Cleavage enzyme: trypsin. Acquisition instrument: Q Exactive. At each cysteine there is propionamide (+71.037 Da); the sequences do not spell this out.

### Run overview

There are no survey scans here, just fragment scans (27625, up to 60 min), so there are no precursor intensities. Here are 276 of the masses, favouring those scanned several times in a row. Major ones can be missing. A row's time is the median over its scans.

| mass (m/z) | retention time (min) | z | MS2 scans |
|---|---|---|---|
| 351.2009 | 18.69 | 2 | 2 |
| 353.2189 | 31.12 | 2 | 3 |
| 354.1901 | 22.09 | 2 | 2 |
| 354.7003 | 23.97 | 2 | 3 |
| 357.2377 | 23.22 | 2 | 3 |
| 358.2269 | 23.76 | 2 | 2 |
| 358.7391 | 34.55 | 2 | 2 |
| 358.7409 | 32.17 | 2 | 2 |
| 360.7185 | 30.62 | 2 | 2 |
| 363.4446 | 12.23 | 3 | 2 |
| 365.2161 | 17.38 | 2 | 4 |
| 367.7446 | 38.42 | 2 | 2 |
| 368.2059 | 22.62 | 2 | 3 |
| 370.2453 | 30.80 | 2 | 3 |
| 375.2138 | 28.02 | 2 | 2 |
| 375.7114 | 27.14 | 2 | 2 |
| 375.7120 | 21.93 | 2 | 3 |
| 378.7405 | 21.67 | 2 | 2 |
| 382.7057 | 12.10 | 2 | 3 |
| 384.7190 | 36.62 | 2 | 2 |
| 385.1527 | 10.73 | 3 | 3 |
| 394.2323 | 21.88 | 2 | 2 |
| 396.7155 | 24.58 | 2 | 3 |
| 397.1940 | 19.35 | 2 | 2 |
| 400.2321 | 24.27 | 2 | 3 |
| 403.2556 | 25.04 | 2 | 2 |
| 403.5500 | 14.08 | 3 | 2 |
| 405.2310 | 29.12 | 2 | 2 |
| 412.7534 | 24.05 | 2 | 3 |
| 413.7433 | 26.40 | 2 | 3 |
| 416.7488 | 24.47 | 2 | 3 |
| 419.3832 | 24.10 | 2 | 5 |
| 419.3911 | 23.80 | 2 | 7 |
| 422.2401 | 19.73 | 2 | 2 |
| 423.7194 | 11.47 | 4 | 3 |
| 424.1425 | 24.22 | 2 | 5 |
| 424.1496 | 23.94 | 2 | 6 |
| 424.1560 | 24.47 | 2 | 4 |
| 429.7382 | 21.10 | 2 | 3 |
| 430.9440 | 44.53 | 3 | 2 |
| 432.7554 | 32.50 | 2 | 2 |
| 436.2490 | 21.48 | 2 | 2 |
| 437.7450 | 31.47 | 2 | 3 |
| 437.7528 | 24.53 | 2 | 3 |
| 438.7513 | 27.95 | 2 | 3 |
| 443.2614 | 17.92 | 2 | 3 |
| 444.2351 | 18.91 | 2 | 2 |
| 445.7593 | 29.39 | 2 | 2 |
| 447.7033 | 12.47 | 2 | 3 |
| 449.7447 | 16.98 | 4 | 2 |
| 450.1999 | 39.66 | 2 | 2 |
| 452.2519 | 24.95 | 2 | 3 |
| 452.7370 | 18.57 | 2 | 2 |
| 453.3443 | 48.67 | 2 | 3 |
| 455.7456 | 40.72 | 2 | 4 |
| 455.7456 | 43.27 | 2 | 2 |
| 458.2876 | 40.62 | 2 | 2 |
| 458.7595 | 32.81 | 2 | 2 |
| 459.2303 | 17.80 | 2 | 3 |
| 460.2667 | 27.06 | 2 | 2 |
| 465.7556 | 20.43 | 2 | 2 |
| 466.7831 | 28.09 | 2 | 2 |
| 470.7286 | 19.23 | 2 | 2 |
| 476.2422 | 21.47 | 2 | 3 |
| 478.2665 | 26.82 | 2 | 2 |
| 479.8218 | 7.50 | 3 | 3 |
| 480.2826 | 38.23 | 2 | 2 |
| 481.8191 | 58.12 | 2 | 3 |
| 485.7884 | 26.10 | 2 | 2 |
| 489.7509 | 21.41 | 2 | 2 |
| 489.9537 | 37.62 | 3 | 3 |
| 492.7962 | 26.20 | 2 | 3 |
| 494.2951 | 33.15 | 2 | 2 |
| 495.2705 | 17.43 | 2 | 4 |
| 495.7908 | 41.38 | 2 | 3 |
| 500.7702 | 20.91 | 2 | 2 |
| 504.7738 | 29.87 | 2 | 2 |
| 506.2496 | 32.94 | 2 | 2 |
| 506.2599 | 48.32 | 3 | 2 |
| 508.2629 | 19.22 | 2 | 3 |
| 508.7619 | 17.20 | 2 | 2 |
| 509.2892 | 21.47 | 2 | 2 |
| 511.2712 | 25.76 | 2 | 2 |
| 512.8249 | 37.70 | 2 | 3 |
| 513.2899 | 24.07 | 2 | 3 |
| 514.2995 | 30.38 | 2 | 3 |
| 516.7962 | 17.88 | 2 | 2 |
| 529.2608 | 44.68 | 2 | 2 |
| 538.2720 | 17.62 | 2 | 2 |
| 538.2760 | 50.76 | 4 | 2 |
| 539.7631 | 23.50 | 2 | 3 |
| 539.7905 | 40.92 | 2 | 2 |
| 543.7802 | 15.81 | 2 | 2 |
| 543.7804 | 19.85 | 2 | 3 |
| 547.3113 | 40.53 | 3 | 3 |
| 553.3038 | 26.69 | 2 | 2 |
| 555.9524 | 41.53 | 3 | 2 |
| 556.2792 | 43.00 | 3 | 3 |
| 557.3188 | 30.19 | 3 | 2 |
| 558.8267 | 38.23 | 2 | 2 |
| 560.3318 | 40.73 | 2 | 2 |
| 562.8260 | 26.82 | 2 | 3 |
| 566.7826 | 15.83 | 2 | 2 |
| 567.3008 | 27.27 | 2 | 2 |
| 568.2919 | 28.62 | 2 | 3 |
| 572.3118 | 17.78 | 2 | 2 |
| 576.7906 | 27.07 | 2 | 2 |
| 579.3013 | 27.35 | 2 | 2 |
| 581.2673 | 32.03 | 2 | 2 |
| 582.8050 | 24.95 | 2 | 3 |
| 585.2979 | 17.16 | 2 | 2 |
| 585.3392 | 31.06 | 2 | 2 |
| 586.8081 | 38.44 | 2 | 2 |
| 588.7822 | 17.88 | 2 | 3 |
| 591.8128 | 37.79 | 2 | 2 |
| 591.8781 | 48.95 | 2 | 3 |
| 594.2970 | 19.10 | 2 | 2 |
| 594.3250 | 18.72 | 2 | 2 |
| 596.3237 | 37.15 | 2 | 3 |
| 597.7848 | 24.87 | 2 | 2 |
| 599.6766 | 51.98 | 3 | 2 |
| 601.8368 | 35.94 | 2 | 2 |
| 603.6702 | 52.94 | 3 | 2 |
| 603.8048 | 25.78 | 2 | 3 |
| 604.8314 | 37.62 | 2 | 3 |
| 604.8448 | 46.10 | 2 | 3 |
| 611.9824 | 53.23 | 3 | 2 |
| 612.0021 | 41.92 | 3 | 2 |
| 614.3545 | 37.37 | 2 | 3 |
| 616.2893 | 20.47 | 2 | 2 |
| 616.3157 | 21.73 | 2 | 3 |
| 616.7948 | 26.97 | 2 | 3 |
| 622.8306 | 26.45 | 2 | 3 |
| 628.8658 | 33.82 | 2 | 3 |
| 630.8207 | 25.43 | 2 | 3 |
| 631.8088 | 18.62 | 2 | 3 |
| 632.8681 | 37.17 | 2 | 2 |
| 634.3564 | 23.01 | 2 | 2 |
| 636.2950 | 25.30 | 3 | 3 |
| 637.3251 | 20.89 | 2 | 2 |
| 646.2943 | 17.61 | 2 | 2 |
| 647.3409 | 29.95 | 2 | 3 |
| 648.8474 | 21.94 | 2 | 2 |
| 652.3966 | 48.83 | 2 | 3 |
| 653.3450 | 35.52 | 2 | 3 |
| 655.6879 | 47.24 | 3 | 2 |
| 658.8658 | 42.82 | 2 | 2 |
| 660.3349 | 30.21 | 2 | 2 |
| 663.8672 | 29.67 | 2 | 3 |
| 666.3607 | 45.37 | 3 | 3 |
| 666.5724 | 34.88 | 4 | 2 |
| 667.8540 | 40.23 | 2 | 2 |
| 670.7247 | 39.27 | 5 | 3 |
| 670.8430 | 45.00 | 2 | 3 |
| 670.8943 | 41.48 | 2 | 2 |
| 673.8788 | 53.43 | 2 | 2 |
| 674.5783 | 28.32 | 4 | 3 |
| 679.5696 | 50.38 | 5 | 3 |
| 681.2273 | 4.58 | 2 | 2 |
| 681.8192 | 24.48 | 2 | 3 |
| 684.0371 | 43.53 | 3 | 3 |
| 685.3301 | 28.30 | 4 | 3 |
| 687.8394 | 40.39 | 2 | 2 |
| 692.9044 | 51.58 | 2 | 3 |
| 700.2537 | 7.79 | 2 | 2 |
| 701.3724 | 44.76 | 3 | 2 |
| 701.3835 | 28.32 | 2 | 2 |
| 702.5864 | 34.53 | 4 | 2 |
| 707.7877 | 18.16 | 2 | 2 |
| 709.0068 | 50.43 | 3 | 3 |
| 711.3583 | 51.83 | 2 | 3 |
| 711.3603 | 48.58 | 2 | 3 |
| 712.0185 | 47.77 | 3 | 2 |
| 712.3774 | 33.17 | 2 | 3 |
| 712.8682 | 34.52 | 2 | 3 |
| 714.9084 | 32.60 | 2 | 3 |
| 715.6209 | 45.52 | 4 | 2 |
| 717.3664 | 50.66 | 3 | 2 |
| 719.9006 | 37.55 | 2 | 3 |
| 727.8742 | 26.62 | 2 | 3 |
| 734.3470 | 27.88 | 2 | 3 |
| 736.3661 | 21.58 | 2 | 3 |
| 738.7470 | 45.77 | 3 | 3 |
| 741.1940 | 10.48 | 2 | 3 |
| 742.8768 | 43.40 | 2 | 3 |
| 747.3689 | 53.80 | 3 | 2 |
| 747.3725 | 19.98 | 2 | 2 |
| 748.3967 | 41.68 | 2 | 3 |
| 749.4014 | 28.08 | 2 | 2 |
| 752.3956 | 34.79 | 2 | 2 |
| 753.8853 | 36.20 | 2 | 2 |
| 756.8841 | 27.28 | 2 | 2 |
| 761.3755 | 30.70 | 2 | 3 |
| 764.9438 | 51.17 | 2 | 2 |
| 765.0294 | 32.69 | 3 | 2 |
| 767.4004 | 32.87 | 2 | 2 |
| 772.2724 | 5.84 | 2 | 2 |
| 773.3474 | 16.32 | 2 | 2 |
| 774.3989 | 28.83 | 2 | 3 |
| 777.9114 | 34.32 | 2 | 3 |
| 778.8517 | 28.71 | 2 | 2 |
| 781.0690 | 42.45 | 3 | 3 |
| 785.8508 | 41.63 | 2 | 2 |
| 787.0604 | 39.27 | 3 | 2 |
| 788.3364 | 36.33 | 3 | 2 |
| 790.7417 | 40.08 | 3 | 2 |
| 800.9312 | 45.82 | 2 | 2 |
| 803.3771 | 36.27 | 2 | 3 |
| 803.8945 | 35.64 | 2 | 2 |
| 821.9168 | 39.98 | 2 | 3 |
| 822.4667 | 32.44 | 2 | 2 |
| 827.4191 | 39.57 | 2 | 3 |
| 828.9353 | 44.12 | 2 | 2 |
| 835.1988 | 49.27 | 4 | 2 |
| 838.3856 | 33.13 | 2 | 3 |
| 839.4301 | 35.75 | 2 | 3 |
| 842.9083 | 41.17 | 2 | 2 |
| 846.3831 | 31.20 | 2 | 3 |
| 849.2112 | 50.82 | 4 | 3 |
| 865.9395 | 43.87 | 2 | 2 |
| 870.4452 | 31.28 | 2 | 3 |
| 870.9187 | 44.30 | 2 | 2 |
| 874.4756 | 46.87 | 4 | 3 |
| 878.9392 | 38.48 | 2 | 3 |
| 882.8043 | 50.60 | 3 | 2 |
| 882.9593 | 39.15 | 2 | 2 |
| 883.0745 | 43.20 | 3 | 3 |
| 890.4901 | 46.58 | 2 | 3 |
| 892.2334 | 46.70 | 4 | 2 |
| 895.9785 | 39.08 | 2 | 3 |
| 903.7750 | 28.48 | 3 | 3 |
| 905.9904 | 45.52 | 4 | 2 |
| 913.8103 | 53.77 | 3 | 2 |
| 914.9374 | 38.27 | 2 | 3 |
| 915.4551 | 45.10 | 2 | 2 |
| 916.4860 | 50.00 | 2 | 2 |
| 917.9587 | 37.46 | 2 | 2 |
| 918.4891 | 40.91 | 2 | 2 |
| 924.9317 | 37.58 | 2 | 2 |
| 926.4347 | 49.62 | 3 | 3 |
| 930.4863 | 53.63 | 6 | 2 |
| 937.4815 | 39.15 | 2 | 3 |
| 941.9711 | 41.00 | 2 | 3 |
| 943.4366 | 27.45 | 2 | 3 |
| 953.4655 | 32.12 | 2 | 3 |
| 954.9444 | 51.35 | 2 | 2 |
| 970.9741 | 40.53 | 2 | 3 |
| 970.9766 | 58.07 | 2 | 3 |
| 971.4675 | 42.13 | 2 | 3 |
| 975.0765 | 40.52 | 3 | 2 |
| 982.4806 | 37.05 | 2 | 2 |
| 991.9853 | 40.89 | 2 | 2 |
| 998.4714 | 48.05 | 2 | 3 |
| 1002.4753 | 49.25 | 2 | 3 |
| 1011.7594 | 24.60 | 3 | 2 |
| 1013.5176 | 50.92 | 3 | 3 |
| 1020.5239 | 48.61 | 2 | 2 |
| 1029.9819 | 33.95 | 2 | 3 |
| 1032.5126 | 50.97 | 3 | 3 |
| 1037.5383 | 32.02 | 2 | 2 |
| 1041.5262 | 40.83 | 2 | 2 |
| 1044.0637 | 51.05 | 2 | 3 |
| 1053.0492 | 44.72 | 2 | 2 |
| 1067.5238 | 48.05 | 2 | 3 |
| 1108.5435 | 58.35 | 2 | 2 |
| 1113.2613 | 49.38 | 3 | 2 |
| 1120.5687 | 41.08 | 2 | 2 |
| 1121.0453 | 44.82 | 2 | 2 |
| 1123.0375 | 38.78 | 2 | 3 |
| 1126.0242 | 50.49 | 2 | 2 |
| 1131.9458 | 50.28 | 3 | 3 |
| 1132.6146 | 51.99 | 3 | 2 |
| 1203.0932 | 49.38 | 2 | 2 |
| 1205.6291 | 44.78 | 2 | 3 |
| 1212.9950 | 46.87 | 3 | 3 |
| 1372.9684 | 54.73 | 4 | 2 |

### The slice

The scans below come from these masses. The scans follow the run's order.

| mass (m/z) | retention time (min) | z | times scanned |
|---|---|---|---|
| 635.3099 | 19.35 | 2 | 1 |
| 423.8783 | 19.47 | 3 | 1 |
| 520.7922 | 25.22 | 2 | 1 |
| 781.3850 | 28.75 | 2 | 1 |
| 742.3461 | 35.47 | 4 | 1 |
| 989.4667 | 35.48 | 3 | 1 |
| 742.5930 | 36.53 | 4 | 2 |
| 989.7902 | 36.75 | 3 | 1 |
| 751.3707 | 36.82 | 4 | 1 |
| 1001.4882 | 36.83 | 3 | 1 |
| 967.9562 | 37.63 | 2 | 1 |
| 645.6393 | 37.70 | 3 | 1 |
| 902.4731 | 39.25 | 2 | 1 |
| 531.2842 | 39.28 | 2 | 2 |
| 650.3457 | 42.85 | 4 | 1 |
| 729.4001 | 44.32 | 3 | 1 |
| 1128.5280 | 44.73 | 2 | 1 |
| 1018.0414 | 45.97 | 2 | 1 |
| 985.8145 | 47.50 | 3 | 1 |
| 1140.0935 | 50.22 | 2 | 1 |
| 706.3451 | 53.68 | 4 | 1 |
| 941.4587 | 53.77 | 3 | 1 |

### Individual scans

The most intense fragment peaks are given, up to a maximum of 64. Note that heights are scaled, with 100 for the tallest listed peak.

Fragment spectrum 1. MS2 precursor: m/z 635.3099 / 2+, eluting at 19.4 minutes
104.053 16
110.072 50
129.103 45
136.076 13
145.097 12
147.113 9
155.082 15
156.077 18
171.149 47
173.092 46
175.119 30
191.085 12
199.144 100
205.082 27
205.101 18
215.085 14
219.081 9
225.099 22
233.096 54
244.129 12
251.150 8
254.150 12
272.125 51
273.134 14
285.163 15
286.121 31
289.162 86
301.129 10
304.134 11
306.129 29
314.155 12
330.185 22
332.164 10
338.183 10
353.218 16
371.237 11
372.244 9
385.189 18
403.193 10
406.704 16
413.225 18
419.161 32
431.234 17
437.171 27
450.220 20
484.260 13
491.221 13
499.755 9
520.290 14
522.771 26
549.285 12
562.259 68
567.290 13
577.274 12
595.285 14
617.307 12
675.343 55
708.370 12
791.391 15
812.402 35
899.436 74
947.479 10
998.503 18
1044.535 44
Peptide matches:
1. GDVVSHIASDNR 90%
Assignments: immonium H at 110.072; y1 at 175.119; a3 at 244.129; b3 at 272.125; y2 at 289.162; int. SHI at 338.183; y7^2 at 406.704; y8^2 at 450.220; y4 at 491.221; y9^2 at 499.755; y10^2 at 549.285; y5 at 562.259; a6 at 567.290; b6-H2O at 577.274; b6 at 595.285; y6 at 675.343; b7 at 708.370; y7 at 812.402; y8 at 899.436; y9 at 998.503

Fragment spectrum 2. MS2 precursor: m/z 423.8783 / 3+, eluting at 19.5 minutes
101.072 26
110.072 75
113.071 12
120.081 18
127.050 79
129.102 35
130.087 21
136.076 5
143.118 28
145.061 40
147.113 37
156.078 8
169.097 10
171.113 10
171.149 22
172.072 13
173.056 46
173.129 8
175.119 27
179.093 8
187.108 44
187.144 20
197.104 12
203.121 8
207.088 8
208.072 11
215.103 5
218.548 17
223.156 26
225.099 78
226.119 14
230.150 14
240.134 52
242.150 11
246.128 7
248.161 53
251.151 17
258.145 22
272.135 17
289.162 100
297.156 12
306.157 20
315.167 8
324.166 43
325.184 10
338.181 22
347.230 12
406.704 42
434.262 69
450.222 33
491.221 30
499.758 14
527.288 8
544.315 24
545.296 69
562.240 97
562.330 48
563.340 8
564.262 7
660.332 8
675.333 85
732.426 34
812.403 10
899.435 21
The same neutral mass as scan 1, at another charge and at about the same time. The peaks in common include scan 1's y1, y2, y4, y7, y7^2, y8, y8^2 and y9^2.
Peptide matches:
1. GDVVSHIASDNR 99%
Assignments: immonium H at 110.072; a2 at 145.061; b2 at 173.056; y1 at 175.119; y2-NH3 at 272.135; y2 at 289.162; int. VSH-H2O at 306.157; int. VSH at 324.166; y6^2 at 338.181; y7^2 at 406.704; y8^2 at 450.222; y4 at 491.221; y9^2 at 499.758; y7 at 812.403; y8 at 899.435

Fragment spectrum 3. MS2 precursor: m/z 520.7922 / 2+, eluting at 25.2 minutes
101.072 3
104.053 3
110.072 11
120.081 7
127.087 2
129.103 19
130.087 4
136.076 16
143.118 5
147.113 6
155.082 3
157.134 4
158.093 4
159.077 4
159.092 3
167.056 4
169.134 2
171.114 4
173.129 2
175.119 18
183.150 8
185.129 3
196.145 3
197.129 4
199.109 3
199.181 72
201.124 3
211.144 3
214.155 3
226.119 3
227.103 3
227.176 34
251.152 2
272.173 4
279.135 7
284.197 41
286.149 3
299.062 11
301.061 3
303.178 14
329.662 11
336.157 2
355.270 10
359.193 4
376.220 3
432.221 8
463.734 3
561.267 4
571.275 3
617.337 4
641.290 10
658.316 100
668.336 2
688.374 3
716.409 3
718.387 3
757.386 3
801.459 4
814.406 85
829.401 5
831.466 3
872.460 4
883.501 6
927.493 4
Peptide matches:
1. LIGVPEEQR 99%
Assignments: immonium Q at 101.072; int. IG-CO at 143.118; y1-NH3 at 158.093; int. VP-CO at 169.134; int. IG at 171.114; y1 at 175.119; int. VP at 197.129; int. PE-CO at 199.109; a2 at 199.181; int. PE at 227.103; b2 at 227.176; b3 at 284.197; y2-NH3 at 286.149; y2 at 303.178; y5^2 at 329.662; y3 at 432.221; y4 at 561.267; y5-NH3 at 641.290; y5 at 658.316; y6 at 757.386; y7 at 814.406; y8 at 927.493

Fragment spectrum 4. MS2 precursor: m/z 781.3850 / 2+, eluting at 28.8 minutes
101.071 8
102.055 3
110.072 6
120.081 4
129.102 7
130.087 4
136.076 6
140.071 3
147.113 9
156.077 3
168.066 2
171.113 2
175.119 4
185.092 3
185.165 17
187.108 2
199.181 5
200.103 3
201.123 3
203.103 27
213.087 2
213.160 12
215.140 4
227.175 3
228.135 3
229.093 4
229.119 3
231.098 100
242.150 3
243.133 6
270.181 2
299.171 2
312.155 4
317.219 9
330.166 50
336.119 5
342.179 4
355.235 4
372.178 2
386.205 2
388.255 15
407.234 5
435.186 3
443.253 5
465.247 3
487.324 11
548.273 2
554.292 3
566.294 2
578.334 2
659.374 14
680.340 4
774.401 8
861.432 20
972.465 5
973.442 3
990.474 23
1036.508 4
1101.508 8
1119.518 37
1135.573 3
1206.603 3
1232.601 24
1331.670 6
Peptide matches:
1. TEVIEESDGDVAGLK 99%
Assignments: immonium E at 102.055; y1-H2O at 129.102; y1-NH3 at 130.087; y1 at 147.113; int. VA at 171.113; int. VI-CO at 185.165; int. EV-CO at 201.123; a2 at 203.103; b2-H2O at 213.087; int. VI at 213.160; int. IE-CO at 215.140; int. VAG at 228.135; int. EV at 229.119; b2 at 231.098; int. AGL at 242.150; int. IE at 243.133; b3-H2O at 312.155; y3 at 317.219; b3 at 330.166; int. IEE at 372.178; y4 at 388.255; b4 at 443.253; y5 at 487.324; y7 at 659.374; y8 at 774.401; y9 at 861.432; y10-H2O at 972.465; y10-NH3 at 973.442; y10 at 990.474; y11-H2O at 1101.508; y11 at 1119.518; y12 at 1232.601; y13 at 1331.670
Likely also present: LLQAVEQVNYQQK (2+, m/z 780.93): b2 at 227.175; b3 at 355.235; y4 at 566.294; y5 at 680.340; y8 at 1036.508; y9 at 1135.573

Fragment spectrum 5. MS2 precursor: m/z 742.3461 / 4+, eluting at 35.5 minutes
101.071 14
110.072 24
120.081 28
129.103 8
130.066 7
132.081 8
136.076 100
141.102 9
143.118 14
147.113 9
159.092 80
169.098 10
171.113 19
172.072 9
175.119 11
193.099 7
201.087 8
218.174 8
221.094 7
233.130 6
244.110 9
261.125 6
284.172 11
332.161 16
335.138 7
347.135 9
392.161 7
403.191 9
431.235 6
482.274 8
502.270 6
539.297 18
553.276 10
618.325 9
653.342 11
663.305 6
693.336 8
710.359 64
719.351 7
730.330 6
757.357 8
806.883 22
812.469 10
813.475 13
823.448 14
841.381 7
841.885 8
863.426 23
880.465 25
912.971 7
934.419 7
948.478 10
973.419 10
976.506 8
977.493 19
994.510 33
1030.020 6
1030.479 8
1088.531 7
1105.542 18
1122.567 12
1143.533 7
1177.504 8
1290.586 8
Peptide matches:
1. LGWSQYHDVGFYGNGYQNGIGNGPTHK 99%
Assignments: immonium Q at 101.071; immonium H at 110.072; immonium F at 120.081; y1-H2O at 129.103; immonium Y at 136.076; a2 at 143.118; y1 at 147.113; immonium W at 159.092; b2 at 171.113; int. GN at 172.072; int. YG-CO at 193.099; int. YG at 221.094; y4-NH3^2 at 233.130; int. GW at 244.110; y2 at 284.172; int. YGN at 335.138; y4 at 482.274; y5 at 539.297; y11-NH3^2 at 553.276; y6 at 653.342; y13-NH3^2 at 663.305; y7-NH3 at 693.336; y7 at 710.359; y15^2 at 757.357; y8 at 823.448; b15^2 at 841.381; b15^2 isotope at 841.885; y9-NH3 at 863.426; y9 at 880.465; y10-H2O at 976.506; y10-NH3 at 977.493; y10 at 994.510; y11-NH3 at 1105.542; y11 at 1122.567; b10 at 1143.533; b11 at 1290.586

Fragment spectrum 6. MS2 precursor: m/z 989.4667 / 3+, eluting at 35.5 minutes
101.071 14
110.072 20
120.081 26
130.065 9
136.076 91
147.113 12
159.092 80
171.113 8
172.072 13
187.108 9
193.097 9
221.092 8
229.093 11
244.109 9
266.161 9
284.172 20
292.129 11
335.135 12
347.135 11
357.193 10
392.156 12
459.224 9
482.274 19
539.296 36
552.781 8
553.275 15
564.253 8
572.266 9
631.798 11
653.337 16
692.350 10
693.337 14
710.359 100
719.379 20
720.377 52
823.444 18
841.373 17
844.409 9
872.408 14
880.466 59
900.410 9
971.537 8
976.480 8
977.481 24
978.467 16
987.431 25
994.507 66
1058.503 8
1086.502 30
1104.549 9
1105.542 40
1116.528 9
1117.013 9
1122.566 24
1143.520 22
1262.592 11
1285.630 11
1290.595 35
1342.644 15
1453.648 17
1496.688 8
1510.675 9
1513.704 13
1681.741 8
The same neutral mass as scan 5, in a different charge state and at about the same time. Recurring here: that scan's y4, y5, y6, y7, y8, y9, y10 and y11.
Peptide matches:
1. LGWSQYHDVGFYGNGYQNGIGNGPTHK 90%
Assignments: immonium Q at 101.071; immonium H at 110.072; immonium F at 120.081; immonium Y at 136.076; y1 at 147.113; immonium W at 159.092; b2 at 171.113; int. GN at 172.072; int. YG-CO at 193.097; int. YG at 221.092; int. GNG at 229.093; int. GW at 244.109; y2-H2O at 266.161; y2 at 284.172; int. QY at 292.129; int. YGN at 335.135; b3 at 357.193; int. YGNG at 392.156; y4 at 482.274; y5 at 539.296; y11-H2O^2 at 552.781; y11-NH3^2 at 553.275; b10^2 at 572.266; y6 at 653.337; y7-H2O at 692.350; y7-NH3 at 693.337; y7 at 710.359; y8 at 823.444; b15^2 at 841.373; a7 at 844.409; b7 at 872.408; y9 at 880.466; y10-NH3 at 977.481; b8 at 987.431; y10 at 994.507; a9 at 1058.503; b9 at 1086.502; y11-H2O at 1104.549; y11-NH3 at 1105.542; y11 at 1122.566; b10 at 1143.520; a11 at 1262.592; y12 at 1285.630; b11 at 1290.595; y13 at 1342.644; b12 at 1453.648; y15-NH3 at 1496.688; b13 at 1510.675; y15 at 1513.704; b15 at 1681.741

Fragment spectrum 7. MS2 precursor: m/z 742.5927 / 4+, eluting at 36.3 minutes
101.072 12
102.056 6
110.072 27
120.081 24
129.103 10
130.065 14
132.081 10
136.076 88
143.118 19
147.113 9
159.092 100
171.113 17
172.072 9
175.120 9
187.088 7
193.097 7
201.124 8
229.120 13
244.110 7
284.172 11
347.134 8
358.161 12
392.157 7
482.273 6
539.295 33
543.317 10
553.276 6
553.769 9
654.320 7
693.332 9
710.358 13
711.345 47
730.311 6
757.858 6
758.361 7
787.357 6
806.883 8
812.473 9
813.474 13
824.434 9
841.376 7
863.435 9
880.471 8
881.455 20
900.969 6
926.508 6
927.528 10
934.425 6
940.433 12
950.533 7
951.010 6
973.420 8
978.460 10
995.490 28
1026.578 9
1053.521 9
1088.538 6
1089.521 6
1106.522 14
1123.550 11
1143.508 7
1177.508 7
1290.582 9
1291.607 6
Against scan 6, the neutral mass is about 0.96 Da heavier. The peaks in common include that scan's b2, b10, b11, b15^2, y1, y2, y4 and y5. Moved by the same mass: scan 6's y10 to 995.490, y11 to 1123.550.
Peptide matches:
1. LGWSQYHDVGFYGNGYQNGIGN[+0.9840]GPTHK 98%
Assignments: immonium Q at 101.072; immonium H at 110.072; immonium F at 120.081; y1-H2O at 129.103; immonium Y at 136.076; a2 at 143.118; y1 at 147.113; immonium W at 159.092; b2 at 171.113; int. GN at 172.072; int. GW at 244.110; y2 at 284.172; int. YGNG at 392.157; y4 at 482.273; y5 at 539.295; y11-H2O^2 at 553.276; y11-NH3^2 at 553.769; y6 at 654.320; y7-H2O at 693.332; y7 at 711.345; y15^2 at 757.858; y15^2 isotope at 758.361; y8 at 824.434; b15^2 at 841.376; y9-H2O at 863.435; y9 at 881.455; y10-NH3 at 978.460; y10 at 995.490; y11-NH3 at 1106.522; y11 at 1123.550; b10 at 1143.508; b11 at 1290.582

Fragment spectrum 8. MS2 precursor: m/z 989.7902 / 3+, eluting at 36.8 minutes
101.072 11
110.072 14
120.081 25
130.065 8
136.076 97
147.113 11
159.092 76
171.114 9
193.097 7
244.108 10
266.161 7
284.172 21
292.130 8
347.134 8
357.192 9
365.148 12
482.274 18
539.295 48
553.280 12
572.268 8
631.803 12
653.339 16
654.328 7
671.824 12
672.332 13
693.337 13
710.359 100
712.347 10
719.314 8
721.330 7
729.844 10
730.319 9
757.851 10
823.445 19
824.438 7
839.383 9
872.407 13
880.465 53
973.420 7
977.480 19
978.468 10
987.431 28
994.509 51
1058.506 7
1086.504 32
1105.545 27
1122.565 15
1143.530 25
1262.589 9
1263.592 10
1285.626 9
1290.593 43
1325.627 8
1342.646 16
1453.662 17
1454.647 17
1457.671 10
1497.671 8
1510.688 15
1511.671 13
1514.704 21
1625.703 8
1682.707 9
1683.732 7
The same neutral mass as scan 7, at another charge and at about the same time. A modification may sit on another residue here, which would move the fragments between the two sites. Shared peaks include that scan's b2, b10, b11, y1, y2, y4, y5 and y15^2.
Peptide matches:
1. LGWSQYHDVGFYGN[+0.9840]GYQNGIGNGPTHK 98%
Assignments: immonium Q at 101.072; immonium H at 110.072; immonium F at 120.081; immonium Y at 136.076; y1 at 147.113; immonium W at 159.092; b2 at 171.114; int. GW at 244.108; y2-H2O at 266.161; y2 at 284.172; int. QY at 292.130; b3 at 357.192; y4 at 482.274; y5 at 539.295; y11-NH3^2 at 553.280; b10^2 at 572.268; y6 at 653.339; y13^2 at 671.824; y13^2 isotope at 672.332; y7-NH3 at 693.337; y7 at 710.359; y15^2 at 757.851; y8 at 823.445; y16^2 at 839.383; b7 at 872.407; y9 at 880.465; y10-NH3 at 977.480; b8 at 987.431; y10 at 994.509; a9 at 1058.506; b9 at 1086.504; y11-NH3 at 1105.545; y11 at 1122.565; b10 at 1143.530; y12 at 1285.626; b11 at 1290.593; y13-NH3 at 1325.627; y13 at 1342.646; b12 at 1453.662; y14 at 1457.671; y15-NH3 at 1497.671; b13 at 1510.688; y15 at 1514.704; b14 at 1625.703; b15 at 1682.707

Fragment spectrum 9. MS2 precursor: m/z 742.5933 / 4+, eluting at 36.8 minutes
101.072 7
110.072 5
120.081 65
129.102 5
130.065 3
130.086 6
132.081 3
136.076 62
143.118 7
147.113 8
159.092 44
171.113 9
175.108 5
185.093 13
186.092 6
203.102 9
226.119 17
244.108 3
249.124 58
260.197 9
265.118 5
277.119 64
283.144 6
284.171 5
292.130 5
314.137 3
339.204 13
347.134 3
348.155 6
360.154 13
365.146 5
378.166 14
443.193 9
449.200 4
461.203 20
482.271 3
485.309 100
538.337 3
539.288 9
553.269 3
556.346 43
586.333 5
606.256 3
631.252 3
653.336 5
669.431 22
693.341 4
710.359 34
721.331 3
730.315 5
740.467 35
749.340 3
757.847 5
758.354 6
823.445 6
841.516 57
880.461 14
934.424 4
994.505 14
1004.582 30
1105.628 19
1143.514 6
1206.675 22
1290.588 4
Same precursor as scan 7. A modification may sit on another residue here, which would move the fragments between the two sites. The peaks in common include scan 7's b2, b10, b11, y1, y2, y4, y5 and y15^2.
Peptide matches:
1. LGWSQYHDVGFYGN[+0.9840]GYQNGIGNGPTHK 90%
Assignments: immonium Q at 101.072; immonium H at 110.072; immonium F at 120.081; y1-H2O at 129.102; y1-NH3 at 130.086; immonium Y at 136.076; a2 at 143.118; y1 at 147.113; immonium W at 159.092; b2 at 171.113; y2 at 284.171; y4 at 482.271; y5 at 539.288; y11-NH3^2 at 553.269; y6 at 653.336; y7-NH3 at 693.341; y7 at 710.359; y15-NH3^2 at 749.340; y15^2 at 757.847; y15^2 isotope at 758.354; y8 at 823.445; y9 at 880.461; y10 at 994.505; b10 at 1143.514; b11 at 1290.588

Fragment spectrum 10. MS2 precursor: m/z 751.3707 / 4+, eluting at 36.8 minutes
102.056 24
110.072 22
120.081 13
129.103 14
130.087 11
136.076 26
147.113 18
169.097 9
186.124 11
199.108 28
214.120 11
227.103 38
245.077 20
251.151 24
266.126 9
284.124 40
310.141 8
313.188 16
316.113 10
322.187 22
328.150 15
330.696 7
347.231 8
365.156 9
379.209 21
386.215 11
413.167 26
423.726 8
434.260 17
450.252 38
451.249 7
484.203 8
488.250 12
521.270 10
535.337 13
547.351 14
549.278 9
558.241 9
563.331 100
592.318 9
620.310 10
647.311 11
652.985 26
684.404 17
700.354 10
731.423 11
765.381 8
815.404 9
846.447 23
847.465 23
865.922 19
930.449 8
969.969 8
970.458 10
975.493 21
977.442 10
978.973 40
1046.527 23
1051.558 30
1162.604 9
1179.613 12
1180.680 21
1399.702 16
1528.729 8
Peptide matches:
1. IHQALPADEAPETTEGYQGFYHLSSIK 99%
Assignments: immonium E at 102.056; immonium H at 110.072; immonium F at 120.081; y1-H2O at 129.103; y1-NH3 at 130.087; immonium Y at 136.076; y1 at 147.113; int. PA at 169.097; int. PE-CO at 199.108; int. PE at 227.103; int. DE at 245.077; b2 at 251.151; int. HQ at 266.126; int. PAD at 284.124; int. PET-H2O at 310.141; int. QAL at 313.188; int. ADE at 316.113; b6-NH3^2 at 322.187; int. PET at 328.150; b6^2 at 330.696; y3 at 347.231; b3 at 379.209; int. PADE at 413.167; b8^2 at 423.726; y4 at 434.260; b4 at 450.252; int. PADEA at 484.203; b9^2 at 488.250; a5 at 535.337; y5 at 547.351; int. PETTE at 558.241; b5 at 563.331; y17^3 at 652.985; y6 at 684.404; y12^2 at 700.354; b7 at 731.423; y14^2 at 815.404; b8 at 846.447; y7 at 847.465; y15^2 at 865.922; y16^2 at 930.449; y17-H2O^2 at 969.969; y17-NH3^2 at 970.458; b9 at 975.493; y17^2 at 978.973; b10 at 1046.527; y9 at 1051.558; y10-NH3 at 1162.604; y10 at 1179.613; y12 at 1399.702; y13 at 1528.729

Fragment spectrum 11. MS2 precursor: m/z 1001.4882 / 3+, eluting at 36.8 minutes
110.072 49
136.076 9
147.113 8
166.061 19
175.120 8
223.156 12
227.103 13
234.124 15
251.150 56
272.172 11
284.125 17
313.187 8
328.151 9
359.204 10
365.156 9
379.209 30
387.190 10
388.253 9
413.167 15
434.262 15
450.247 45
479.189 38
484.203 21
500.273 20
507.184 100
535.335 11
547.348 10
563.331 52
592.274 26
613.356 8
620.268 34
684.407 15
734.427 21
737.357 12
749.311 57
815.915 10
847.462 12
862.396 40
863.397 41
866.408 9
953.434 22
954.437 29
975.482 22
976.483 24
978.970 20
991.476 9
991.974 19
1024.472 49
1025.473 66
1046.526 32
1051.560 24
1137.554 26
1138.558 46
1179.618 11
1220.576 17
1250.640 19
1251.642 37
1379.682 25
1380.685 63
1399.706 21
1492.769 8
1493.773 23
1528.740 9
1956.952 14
Same neutral mass as scan 10, in a different charge state and at about the same time. Recurring here: scan 10's y5, y6, y7, y9, y10, y12, y13 and y17^2.
Peptide matches:
1. IHQALPADEAPETTEGYQGFYHLSSIK 99%
Assignments: immonium H at 110.072; immonium Y at 136.076; y1 at 147.113; a2 at 223.156; b2 at 251.150; int. PAD at 284.125; int. QAL at 313.187; int. PET at 328.151; b3 at 379.209; int. PADE at 413.167; y4 at 434.262; b4 at 450.247; int. PADEA at 484.203; a5 at 535.335; y5 at 547.348; b5 at 563.331; y6 at 684.407; y7 at 847.462; b9 at 975.482; b9 isotope at 976.483; y17^2 at 978.970; b10 at 1046.526; y9 at 1051.560; y10 at 1179.618; y22^2 at 1220.576; y12 at 1399.706; y13 at 1528.740; y17 at 1956.952

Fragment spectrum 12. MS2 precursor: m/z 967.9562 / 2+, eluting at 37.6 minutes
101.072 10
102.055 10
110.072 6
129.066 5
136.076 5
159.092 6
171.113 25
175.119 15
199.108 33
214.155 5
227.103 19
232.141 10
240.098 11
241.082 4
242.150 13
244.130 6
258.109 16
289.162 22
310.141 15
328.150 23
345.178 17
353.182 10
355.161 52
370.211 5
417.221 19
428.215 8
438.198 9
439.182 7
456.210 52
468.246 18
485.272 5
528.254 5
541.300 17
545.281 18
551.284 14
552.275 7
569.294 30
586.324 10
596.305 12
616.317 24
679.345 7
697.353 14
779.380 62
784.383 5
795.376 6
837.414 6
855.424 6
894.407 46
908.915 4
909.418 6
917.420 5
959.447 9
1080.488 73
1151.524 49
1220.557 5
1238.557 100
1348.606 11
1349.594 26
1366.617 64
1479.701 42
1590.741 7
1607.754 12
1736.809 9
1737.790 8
Peptide matches:
1. TPEQLQSAWDYAQQGGR 99%
Assignments: immonium Q at 101.072; immonium E at 102.055; immonium Y at 136.076; immonium W at 159.092; a2 at 171.113; y1 at 175.119; b2 at 199.108; int. QL-CO at 214.155; int. PE at 227.103; y2 at 232.141; int. EQ-H2O at 240.098; int. QL at 242.150; int. EQ at 258.109; y3 at 289.162; b3-H2O at 310.141; b3 at 328.150; int. PEQ at 355.161; int. QLQ at 370.211; y4 at 417.221; a4 at 428.215; b4-H2O at 438.198; b4-NH3 at 439.182; b4 at 456.210; int. PEQL at 468.246; y5-NH3 at 528.254; a5 at 541.300; y5 at 545.281; b5-H2O at 551.284; b5 at 569.294; int. PEQLQ at 596.305; y6 at 616.317; b6-H2O at 679.345; b6 at 697.353; y7 at 779.380; b7 at 784.383; y14-H2O^2 at 795.376; b8-H2O at 837.414; b8 at 855.424; y8 at 894.407; y16-NH3^2 at 908.915; y16-NH3^2 isotope at 909.418; p-NH3^2 at 959.447; y9 at 1080.488; y10 at 1151.524; y11-H2O at 1220.557; y11 at 1238.557; y12-H2O at 1348.606; y12-NH3 at 1349.594; y12 at 1366.617; y13 at 1479.701; y14-NH3 at 1590.741; y14 at 1607.754; y15 at 1736.809

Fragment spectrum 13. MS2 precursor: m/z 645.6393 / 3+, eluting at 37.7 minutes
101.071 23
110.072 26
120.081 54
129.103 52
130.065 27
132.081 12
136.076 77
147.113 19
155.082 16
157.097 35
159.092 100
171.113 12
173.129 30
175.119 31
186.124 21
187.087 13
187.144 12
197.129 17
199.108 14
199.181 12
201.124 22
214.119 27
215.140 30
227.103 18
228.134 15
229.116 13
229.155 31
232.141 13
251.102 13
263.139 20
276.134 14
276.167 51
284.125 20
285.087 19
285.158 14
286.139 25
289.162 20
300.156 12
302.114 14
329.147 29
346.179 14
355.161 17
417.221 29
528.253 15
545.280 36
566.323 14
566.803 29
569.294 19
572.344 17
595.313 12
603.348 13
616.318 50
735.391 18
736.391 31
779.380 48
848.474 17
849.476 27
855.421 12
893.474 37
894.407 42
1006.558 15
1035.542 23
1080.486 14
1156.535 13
The same neutral mass as scan 12, at another charge and at about the same time. Shared peaks include scan 12's y2, y3, y4, y5, y6, y7, y8 and y9.
Peptide matches:
1. TPEQLQSAWDYAQQGGR 99%
Assignments: immonium Q at 101.071; immonium Y at 136.076; immonium W at 159.092; a2 at 171.113; y1 at 175.119; b2 at 199.108; y2 at 232.141; y3 at 289.162; a3 at 300.156; int. PEQ at 355.161; y4 at 417.221; y5-NH3 at 528.253; y5 at 545.280; b5 at 569.294; y6 at 616.318; y7 at 779.380; b8 at 855.421; y8 at 894.407; y9 at 1080.486; b10 at 1156.535

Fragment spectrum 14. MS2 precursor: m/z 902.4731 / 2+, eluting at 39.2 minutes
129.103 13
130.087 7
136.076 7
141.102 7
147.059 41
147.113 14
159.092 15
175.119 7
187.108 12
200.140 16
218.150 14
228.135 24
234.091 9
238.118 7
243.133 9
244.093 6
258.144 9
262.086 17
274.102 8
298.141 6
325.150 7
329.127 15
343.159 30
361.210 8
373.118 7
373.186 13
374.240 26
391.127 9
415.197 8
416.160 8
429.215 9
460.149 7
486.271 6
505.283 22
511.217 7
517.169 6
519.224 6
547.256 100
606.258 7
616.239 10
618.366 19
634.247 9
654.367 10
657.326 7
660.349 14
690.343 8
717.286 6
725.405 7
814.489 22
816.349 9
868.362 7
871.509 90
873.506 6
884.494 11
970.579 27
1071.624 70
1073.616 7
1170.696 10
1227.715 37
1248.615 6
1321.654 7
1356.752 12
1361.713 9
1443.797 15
Peptide matches:
1. VSCSEGVTVGPVLMGVAK 99%
Assignments: y1-H2O at 129.103; y1-NH3 at 130.087; y1 at 147.113; b2 at 187.108; y2-H2O at 200.140; y2 at 218.150; int. GVA at 228.135; int. SC-CO at 234.091; int. GVT at 258.144; int. SC at 262.086; int. SEG at 274.102; int. CSE-H2O at 373.118; y4 at 374.240; int. CSE at 391.127; y5 at 505.283; a6 at 606.258; b6-H2O at 616.239; y6 at 618.366; b6 at 634.247; y8 at 814.489; b8-H2O at 816.349; y9 at 871.509; y10 at 970.579; y11 at 1071.624; y12 at 1170.696; y13 at 1227.715; y14 at 1356.752; y15 at 1443.797

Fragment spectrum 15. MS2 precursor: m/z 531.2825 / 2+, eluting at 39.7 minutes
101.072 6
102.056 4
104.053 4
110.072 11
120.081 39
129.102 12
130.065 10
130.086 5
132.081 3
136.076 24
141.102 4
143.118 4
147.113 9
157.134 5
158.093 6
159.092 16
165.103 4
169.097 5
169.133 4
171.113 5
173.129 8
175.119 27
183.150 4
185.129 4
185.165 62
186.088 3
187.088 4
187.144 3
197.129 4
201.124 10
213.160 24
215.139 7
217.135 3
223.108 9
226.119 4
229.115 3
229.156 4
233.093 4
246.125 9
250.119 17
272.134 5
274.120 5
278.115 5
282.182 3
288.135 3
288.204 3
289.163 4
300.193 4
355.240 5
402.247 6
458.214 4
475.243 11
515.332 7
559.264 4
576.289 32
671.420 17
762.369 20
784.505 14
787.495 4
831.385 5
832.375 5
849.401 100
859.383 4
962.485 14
Peptide matches:
1. VLSWTWNR 99%
Assignments: y1-NH3 at 158.093; immonium W at 159.092; int. LS-CO at 173.129; y1 at 175.119; a2 at 185.165; int. LS at 201.124; b2 at 213.160; int. SW-CO at 246.125; y2-NH3 at 272.134; int. SW at 274.120; b3-H2O at 282.182; int. WT at 288.135; y2 at 289.163; b3 at 300.193; y3-NH3 at 458.214; y3 at 475.243; y4-NH3 at 559.264; y4 at 576.289; y5 at 762.369; y6-H2O at 831.385; y6-NH3 at 832.375; y6 at 849.401; y7 at 962.485

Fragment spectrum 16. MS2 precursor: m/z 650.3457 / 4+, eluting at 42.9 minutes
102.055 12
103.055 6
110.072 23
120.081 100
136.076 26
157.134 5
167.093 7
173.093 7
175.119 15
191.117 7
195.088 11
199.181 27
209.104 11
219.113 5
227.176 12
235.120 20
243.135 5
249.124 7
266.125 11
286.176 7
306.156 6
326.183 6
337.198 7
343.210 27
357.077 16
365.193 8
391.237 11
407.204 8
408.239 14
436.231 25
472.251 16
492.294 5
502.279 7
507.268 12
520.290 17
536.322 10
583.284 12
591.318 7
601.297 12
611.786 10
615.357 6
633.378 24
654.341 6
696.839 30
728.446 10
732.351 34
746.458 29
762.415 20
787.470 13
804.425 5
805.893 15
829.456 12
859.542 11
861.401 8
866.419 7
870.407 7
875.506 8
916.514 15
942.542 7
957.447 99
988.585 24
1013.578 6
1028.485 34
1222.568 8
Peptide matches:
1. LIPHATLIEFAGLGHAPQMEEPAR 99%
Assignments: immonium E at 102.055; immonium H at 110.072; immonium F at 120.081; int. GH-CO at 167.093; int. AT at 173.093; y1 at 175.119; int. FA-CO at 191.117; int. GH at 195.088; a2 at 199.181; int. HA at 209.104; int. FA at 219.113; b2 at 227.176; int. PH at 235.120; int. IE at 243.135; int. GHA at 266.125; int. ATL at 286.176; int. PHA at 306.156; y3-NH3 at 326.183; y3 at 343.210; int. GLGH at 365.193; int. PHAT at 407.204; y4 at 472.251; int. PHATL at 520.290; y5 at 601.297; y11^2 at 611.786; b6-H2O at 615.357; b6 at 633.378; y13^2 at 696.839; b7-H2O at 728.446; y14^2 at 732.351; b7 at 746.458; y15^2 at 805.893; b8 at 859.542; y16-H2O^2 at 861.401; y16^2 at 870.407; y8 at 957.447; b9 at 988.585; y9 at 1028.485; y11 at 1222.568

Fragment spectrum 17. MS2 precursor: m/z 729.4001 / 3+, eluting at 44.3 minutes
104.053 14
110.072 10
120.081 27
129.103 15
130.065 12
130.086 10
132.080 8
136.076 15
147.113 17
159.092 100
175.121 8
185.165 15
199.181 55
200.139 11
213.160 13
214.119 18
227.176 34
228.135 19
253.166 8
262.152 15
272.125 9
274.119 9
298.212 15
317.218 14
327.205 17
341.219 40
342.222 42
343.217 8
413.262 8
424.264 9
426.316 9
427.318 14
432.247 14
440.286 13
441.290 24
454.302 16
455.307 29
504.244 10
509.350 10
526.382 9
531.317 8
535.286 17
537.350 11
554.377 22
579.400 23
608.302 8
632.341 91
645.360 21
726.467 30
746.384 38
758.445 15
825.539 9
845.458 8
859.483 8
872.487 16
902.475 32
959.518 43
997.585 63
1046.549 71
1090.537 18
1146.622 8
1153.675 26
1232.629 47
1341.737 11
Peptide matches:
1. IRPLVFVGDVGMGVNPPAGYK 99%
Assignments: immonium M at 104.053; immonium F at 120.081; y1-H2O at 129.103; y1-NH3 at 130.086; immonium Y at 136.076; y1 at 147.113; b3-H2O^2 at 175.121; b2-NH3 at 253.166; int. VGD at 272.125; y5 at 535.286; b5 at 579.400; y6 at 632.341; b6 at 726.467; y7 at 746.384; b7 at 825.539; y8 at 845.458; y9 at 902.475; b9 at 997.585; y11 at 1090.537; b11 at 1153.675; b13 at 1341.737

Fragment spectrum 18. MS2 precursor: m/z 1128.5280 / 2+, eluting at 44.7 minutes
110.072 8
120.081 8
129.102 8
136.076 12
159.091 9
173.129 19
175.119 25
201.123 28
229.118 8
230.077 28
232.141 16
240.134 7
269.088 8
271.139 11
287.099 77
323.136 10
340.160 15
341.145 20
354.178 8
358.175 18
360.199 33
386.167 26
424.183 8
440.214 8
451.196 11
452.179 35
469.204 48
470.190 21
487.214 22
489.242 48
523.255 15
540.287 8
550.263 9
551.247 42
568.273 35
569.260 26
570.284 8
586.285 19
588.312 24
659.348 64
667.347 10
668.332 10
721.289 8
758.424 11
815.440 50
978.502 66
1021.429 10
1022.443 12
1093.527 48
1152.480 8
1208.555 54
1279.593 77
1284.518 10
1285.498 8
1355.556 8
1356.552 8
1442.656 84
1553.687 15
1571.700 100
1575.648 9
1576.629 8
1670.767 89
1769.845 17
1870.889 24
Peptide matches:
1. DNGVTVVEYADDYGVAVEQGR 99%
Assignments: immonium Y at 136.076; int. VT-CO at 173.129; y1 at 175.119; int. VT at 201.123; int. VE at 229.118; b2 at 230.077; y2 at 232.141; b3-H2O at 269.088; int. NGV at 271.139; b3 at 287.099; a4 at 358.175; y3 at 360.199; b4 at 386.167; b5-H2O at 469.204; b5-NH3 at 470.190; b5 at 487.214; y4 at 489.242; b6-H2O at 568.273; b6-NH3 at 569.260; b6 at 586.285; y5 at 588.312; y6 at 659.348; b7-H2O at 667.347; b7-NH3 at 668.332; y8 at 815.440; y9 at 978.502; y10 at 1093.527; y11 at 1208.555; y12 at 1279.593; y13 at 1442.656; y14-H2O at 1553.687; y14 at 1571.700; y15 at 1670.767; y16 at 1769.845; y17 at 1870.889

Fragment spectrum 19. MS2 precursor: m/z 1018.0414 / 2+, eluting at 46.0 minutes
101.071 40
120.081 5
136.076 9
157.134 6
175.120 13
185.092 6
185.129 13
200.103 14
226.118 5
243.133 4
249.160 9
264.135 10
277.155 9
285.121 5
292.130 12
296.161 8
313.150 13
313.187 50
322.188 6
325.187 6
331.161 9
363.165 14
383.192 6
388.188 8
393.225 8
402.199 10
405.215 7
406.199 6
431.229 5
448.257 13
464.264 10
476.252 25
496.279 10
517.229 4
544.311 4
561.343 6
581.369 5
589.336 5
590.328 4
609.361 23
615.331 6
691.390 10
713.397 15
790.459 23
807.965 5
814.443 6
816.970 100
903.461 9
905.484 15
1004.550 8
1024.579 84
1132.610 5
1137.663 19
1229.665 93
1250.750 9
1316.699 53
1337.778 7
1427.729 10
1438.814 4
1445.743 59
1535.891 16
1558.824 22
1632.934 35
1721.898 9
Peptide matches:
1. LAQYIESPQVDVNIAAFR at M+1 99%
Assignments: immonium Q at 101.071; immonium F at 120.081; immonium Y at 136.076; a2 at 157.134; y1 at 175.120; int. SP at 185.092; b2 at 185.129; int. AQ at 200.103; int. PQ at 226.118; int. IE at 243.133; int. YI-CO at 249.160; int. QY-CO at 264.135; int. YI at 277.155; int. QY at 292.130; b3-NH3 at 296.161; int. SPQ at 313.150; b3 at 313.187; y2 at 322.188; int. PQV at 325.187; int. AQY at 363.165; int. YIE-H2O at 388.188; y3 at 393.225; int. QYI at 405.215; int. YIE at 406.199; a4 at 448.257; y4 at 464.264; b4 at 476.252; a5 at 561.343; b5 at 589.336; y11^2 at 615.331; y6 at 691.390; y7 at 790.459; y8 at 905.484; y9 at 1004.550; y10 at 1132.610; y11 at 1229.665; y12 at 1316.699; y13-H2O at 1427.729; y13 at 1445.743; y14 at 1558.824; y15 at 1721.898

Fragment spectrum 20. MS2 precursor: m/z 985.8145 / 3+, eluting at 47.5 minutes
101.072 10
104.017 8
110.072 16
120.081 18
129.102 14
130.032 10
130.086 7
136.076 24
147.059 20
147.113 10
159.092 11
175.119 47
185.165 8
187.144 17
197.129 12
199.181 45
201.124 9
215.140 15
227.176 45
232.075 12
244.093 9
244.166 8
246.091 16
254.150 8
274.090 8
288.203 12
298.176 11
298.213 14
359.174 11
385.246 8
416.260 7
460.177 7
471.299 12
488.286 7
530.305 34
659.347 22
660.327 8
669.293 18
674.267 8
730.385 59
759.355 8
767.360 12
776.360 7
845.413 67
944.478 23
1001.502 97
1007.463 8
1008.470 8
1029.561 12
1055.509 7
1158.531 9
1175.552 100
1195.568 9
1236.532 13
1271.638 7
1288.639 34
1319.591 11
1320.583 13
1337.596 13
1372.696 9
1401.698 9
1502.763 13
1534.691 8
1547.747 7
Peptide matches:
1. IIASYSENENDTITLLCGVDAENQIR at M+3 98%
Assignments: immonium Q at 101.072; immonium Y at 136.076; y1 at 175.119; int. TI-CO at 187.144; int. TI-H2O at 197.129; a2 at 199.181; int. TI at 215.140; b2 at 227.176; int. CG at 232.075; int. EN at 244.093; y2 at 288.203; b3 at 298.213; b4 at 385.246; y3 at 416.260; y4 at 530.305; y5 at 659.347; y6 at 730.385; y7 at 845.413; y8 at 944.478; y9 at 1001.502; b9 at 1007.463; b9 isotope at 1008.470; y10-NH3 at 1158.531; y10 at 1175.552; b11 at 1236.532; y11 at 1288.639; b12-H2O at 1319.591; b12-H2O isotope at 1320.583; b12 at 1337.596; y13 at 1502.763; b14-NH3 at 1534.691

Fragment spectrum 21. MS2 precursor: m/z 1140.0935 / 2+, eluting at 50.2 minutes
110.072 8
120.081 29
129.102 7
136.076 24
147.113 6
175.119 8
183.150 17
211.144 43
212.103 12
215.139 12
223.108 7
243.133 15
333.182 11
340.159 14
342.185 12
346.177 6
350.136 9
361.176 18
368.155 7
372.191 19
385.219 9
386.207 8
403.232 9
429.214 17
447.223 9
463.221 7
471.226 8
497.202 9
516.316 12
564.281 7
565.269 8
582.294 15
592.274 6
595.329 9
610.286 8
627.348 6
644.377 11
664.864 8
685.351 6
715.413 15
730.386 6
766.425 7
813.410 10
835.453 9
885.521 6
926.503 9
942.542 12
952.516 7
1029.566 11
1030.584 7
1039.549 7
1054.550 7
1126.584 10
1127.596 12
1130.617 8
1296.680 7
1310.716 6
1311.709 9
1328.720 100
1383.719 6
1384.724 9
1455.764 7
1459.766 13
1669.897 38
Peptide matches:
1. ELFGYPLMPTTSGGLAQIQQK 99%
Assignments: immonium F at 120.081; y1-H2O at 129.102; immonium Y at 136.076; y1 at 147.113; int. PL-CO at 183.150; int. PL at 211.144; a2 at 215.139; b2 at 243.133; int. PLM at 342.185; b3-H2O at 372.191; y3-H2O at 385.219; y3-NH3 at 386.207; y3 at 403.232; b4-H2O at 429.214; b4 at 447.223; y4 at 516.316; a5 at 582.294; b5-H2O at 592.274; b5 at 610.286; y5-NH3 at 627.348; y5 at 644.377; y13^2 at 664.864; y6 at 715.413; y14^2 at 730.386; y16^2 at 835.453; y8 at 885.521; y9 at 942.542; y10 at 1029.566; y11 at 1130.617; y13-H2O at 1310.716; y13-NH3 at 1311.709; y13 at 1328.720; y14 at 1459.766; y16 at 1669.897

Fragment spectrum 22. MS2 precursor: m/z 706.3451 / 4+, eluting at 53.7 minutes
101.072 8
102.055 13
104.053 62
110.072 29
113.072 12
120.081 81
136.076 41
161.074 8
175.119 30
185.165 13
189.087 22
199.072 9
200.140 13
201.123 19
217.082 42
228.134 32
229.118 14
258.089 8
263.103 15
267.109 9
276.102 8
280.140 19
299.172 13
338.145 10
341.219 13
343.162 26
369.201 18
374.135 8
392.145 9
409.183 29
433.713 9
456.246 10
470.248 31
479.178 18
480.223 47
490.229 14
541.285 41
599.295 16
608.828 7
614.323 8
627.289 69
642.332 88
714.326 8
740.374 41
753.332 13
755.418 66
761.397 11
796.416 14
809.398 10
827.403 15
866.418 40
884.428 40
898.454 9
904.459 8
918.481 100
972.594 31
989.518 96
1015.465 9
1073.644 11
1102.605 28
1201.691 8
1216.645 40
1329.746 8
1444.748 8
Peptide matches:
1. AAHEAFLSGMSEFDINLAYLTATGHR 99%
Assignments: immonium E at 102.055; immonium M at 104.053; immonium H at 110.072; immonium F at 120.081; immonium Y at 136.076; y1 at 175.119; int. SE-CO at 189.087; int. SE-H2O at 199.072; int. IN-CO at 200.140; int. LS at 201.123; int. SE at 217.082; int. IN at 228.134; int. DI at 229.118; int. SGM-H2O at 258.089; int. FD at 263.103; int. HE at 267.109; int. SGM at 276.102; b3 at 280.140; int. NLA at 299.172; int. AHE at 338.145; int. INL at 341.219; int. DIN at 343.162; y3 at 369.201; int. EFD-H2O at 374.135; int. EFD at 392.145; b4 at 409.183; b9-H2O^2 at 433.713; int. DINL at 456.246; y4 at 470.248; int. SEFD at 479.178; b5 at 480.223; int. FDIN at 490.229; y5 at 541.285; a6 at 599.295; y11^2 at 608.828; b6 at 627.289; y6 at 642.332; b7 at 740.374; y7 at 755.418; y14^2 at 796.416; b8-H2O at 809.398; b8 at 827.403; b9-H2O at 866.418; b9 at 884.428; y16^2 at 904.459; y8 at 918.481; y9 at 989.518; b10 at 1015.465; y10 at 1102.605; y11 at 1216.645; y13 at 1444.748

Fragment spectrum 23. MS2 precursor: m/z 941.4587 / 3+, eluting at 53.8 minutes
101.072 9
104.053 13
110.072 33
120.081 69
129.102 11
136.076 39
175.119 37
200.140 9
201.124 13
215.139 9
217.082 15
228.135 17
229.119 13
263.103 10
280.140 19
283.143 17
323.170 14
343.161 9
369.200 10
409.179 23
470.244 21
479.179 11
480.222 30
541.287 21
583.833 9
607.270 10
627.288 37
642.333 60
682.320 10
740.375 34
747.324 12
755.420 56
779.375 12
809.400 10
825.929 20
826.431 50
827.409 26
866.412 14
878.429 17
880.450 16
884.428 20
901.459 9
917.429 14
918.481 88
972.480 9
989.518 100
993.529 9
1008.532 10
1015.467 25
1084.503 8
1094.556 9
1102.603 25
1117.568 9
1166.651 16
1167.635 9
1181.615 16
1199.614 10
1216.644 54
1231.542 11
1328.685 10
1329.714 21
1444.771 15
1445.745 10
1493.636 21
Same neutral mass as scan 22, in a different charge state and at about the same time. Recurring here: scan 22's y4, y5, y6, y7, y8, y9, y10 and y11.
Peptide matches:
1. AAHEAFLSGMSEFDINLAYLTATGHR 99%
Assignments: immonium M at 104.053; immonium H at 110.072; immonium F at 120.081; immonium Y at 136.076; y1 at 175.119; int. IN-CO at 200.140; int. LS at 201.124; int. LT at 215.139; int. SE at 217.082; int. IN at 228.135; int. DI at 229.119; int. FD at 263.103; b3 at 280.140; int. DIN at 343.161; y3 at 369.200; b4 at 409.179; y4 at 470.244; int. SEFD at 479.179; b5 at 480.222; y5 at 541.287; b12-H2O^2 at 607.270; b6 at 627.288; y6 at 642.333; b7 at 740.375; b14^2 at 747.324; y7 at 755.420; b8-H2O at 809.400; b8 at 827.409; b9-H2O at 866.412; b9 at 884.428; y8-NH3 at 901.459; b17^2 at 917.429; y8 at 918.481; y9 at 989.518; b10 at 1015.467; y10 at 1102.603; y11-NH3 at 1199.614; y11 at 1216.644; b12 at 1231.542; b14 at 1493.636

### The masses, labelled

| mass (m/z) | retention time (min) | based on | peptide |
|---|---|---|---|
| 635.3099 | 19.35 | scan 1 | GDVVSHIASDNR |
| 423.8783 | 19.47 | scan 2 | GDVVSHIASDNR |
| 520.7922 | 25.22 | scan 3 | LIGVPEEQR |
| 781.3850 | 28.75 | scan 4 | TEVIEESDGDVAGLK |
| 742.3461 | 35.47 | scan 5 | LGWSQYHDVGFYGNGYQNGIGNGPTHK |
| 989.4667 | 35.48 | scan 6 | LGWSQYHDVGFYGNGYQNGIGNGPTHK |
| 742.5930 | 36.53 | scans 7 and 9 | LGWSQYHDVGFYGNGYQNGIGN[+0.9840]GPTHK |
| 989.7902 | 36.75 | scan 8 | LGWSQYHDVGFYGN[+0.9840]GYQNGIGNGPTHK |
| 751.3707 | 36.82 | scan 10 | IHQALPADEAPETTEGYQGFYHLSSIK |
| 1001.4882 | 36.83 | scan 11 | IHQALPADEAPETTEGYQGFYHLSSIK |
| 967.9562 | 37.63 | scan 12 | TPEQLQSAWDYAQQGGR |
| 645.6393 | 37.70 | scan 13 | TPEQLQSAWDYAQQGGR |
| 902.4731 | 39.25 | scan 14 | VSCSEGVTVGPVLMGVAK |
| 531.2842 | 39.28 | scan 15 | VLSWTWNR |
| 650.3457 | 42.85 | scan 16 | LIPHATLIEFAGLGHAPQMEEPAR |
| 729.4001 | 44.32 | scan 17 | IRPLVFVGDVGMGVNPPAGYK |
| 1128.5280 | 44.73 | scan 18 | DNGVTVVEYADDYGVAVEQGR |
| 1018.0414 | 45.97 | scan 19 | LAQYIESPQVDVNIAAFR at M+1 |
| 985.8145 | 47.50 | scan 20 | IIASYSENENDTITLLCGVDAENQIR at M+3 |
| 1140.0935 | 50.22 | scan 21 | ELFGYPLMPTTSGGLAQIQQK |
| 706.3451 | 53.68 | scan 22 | AAHEAFLSGMSEFDINLAYLTATGHR |
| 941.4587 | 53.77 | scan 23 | AAHEAFLSGMSEFDINLAYLTATGHR |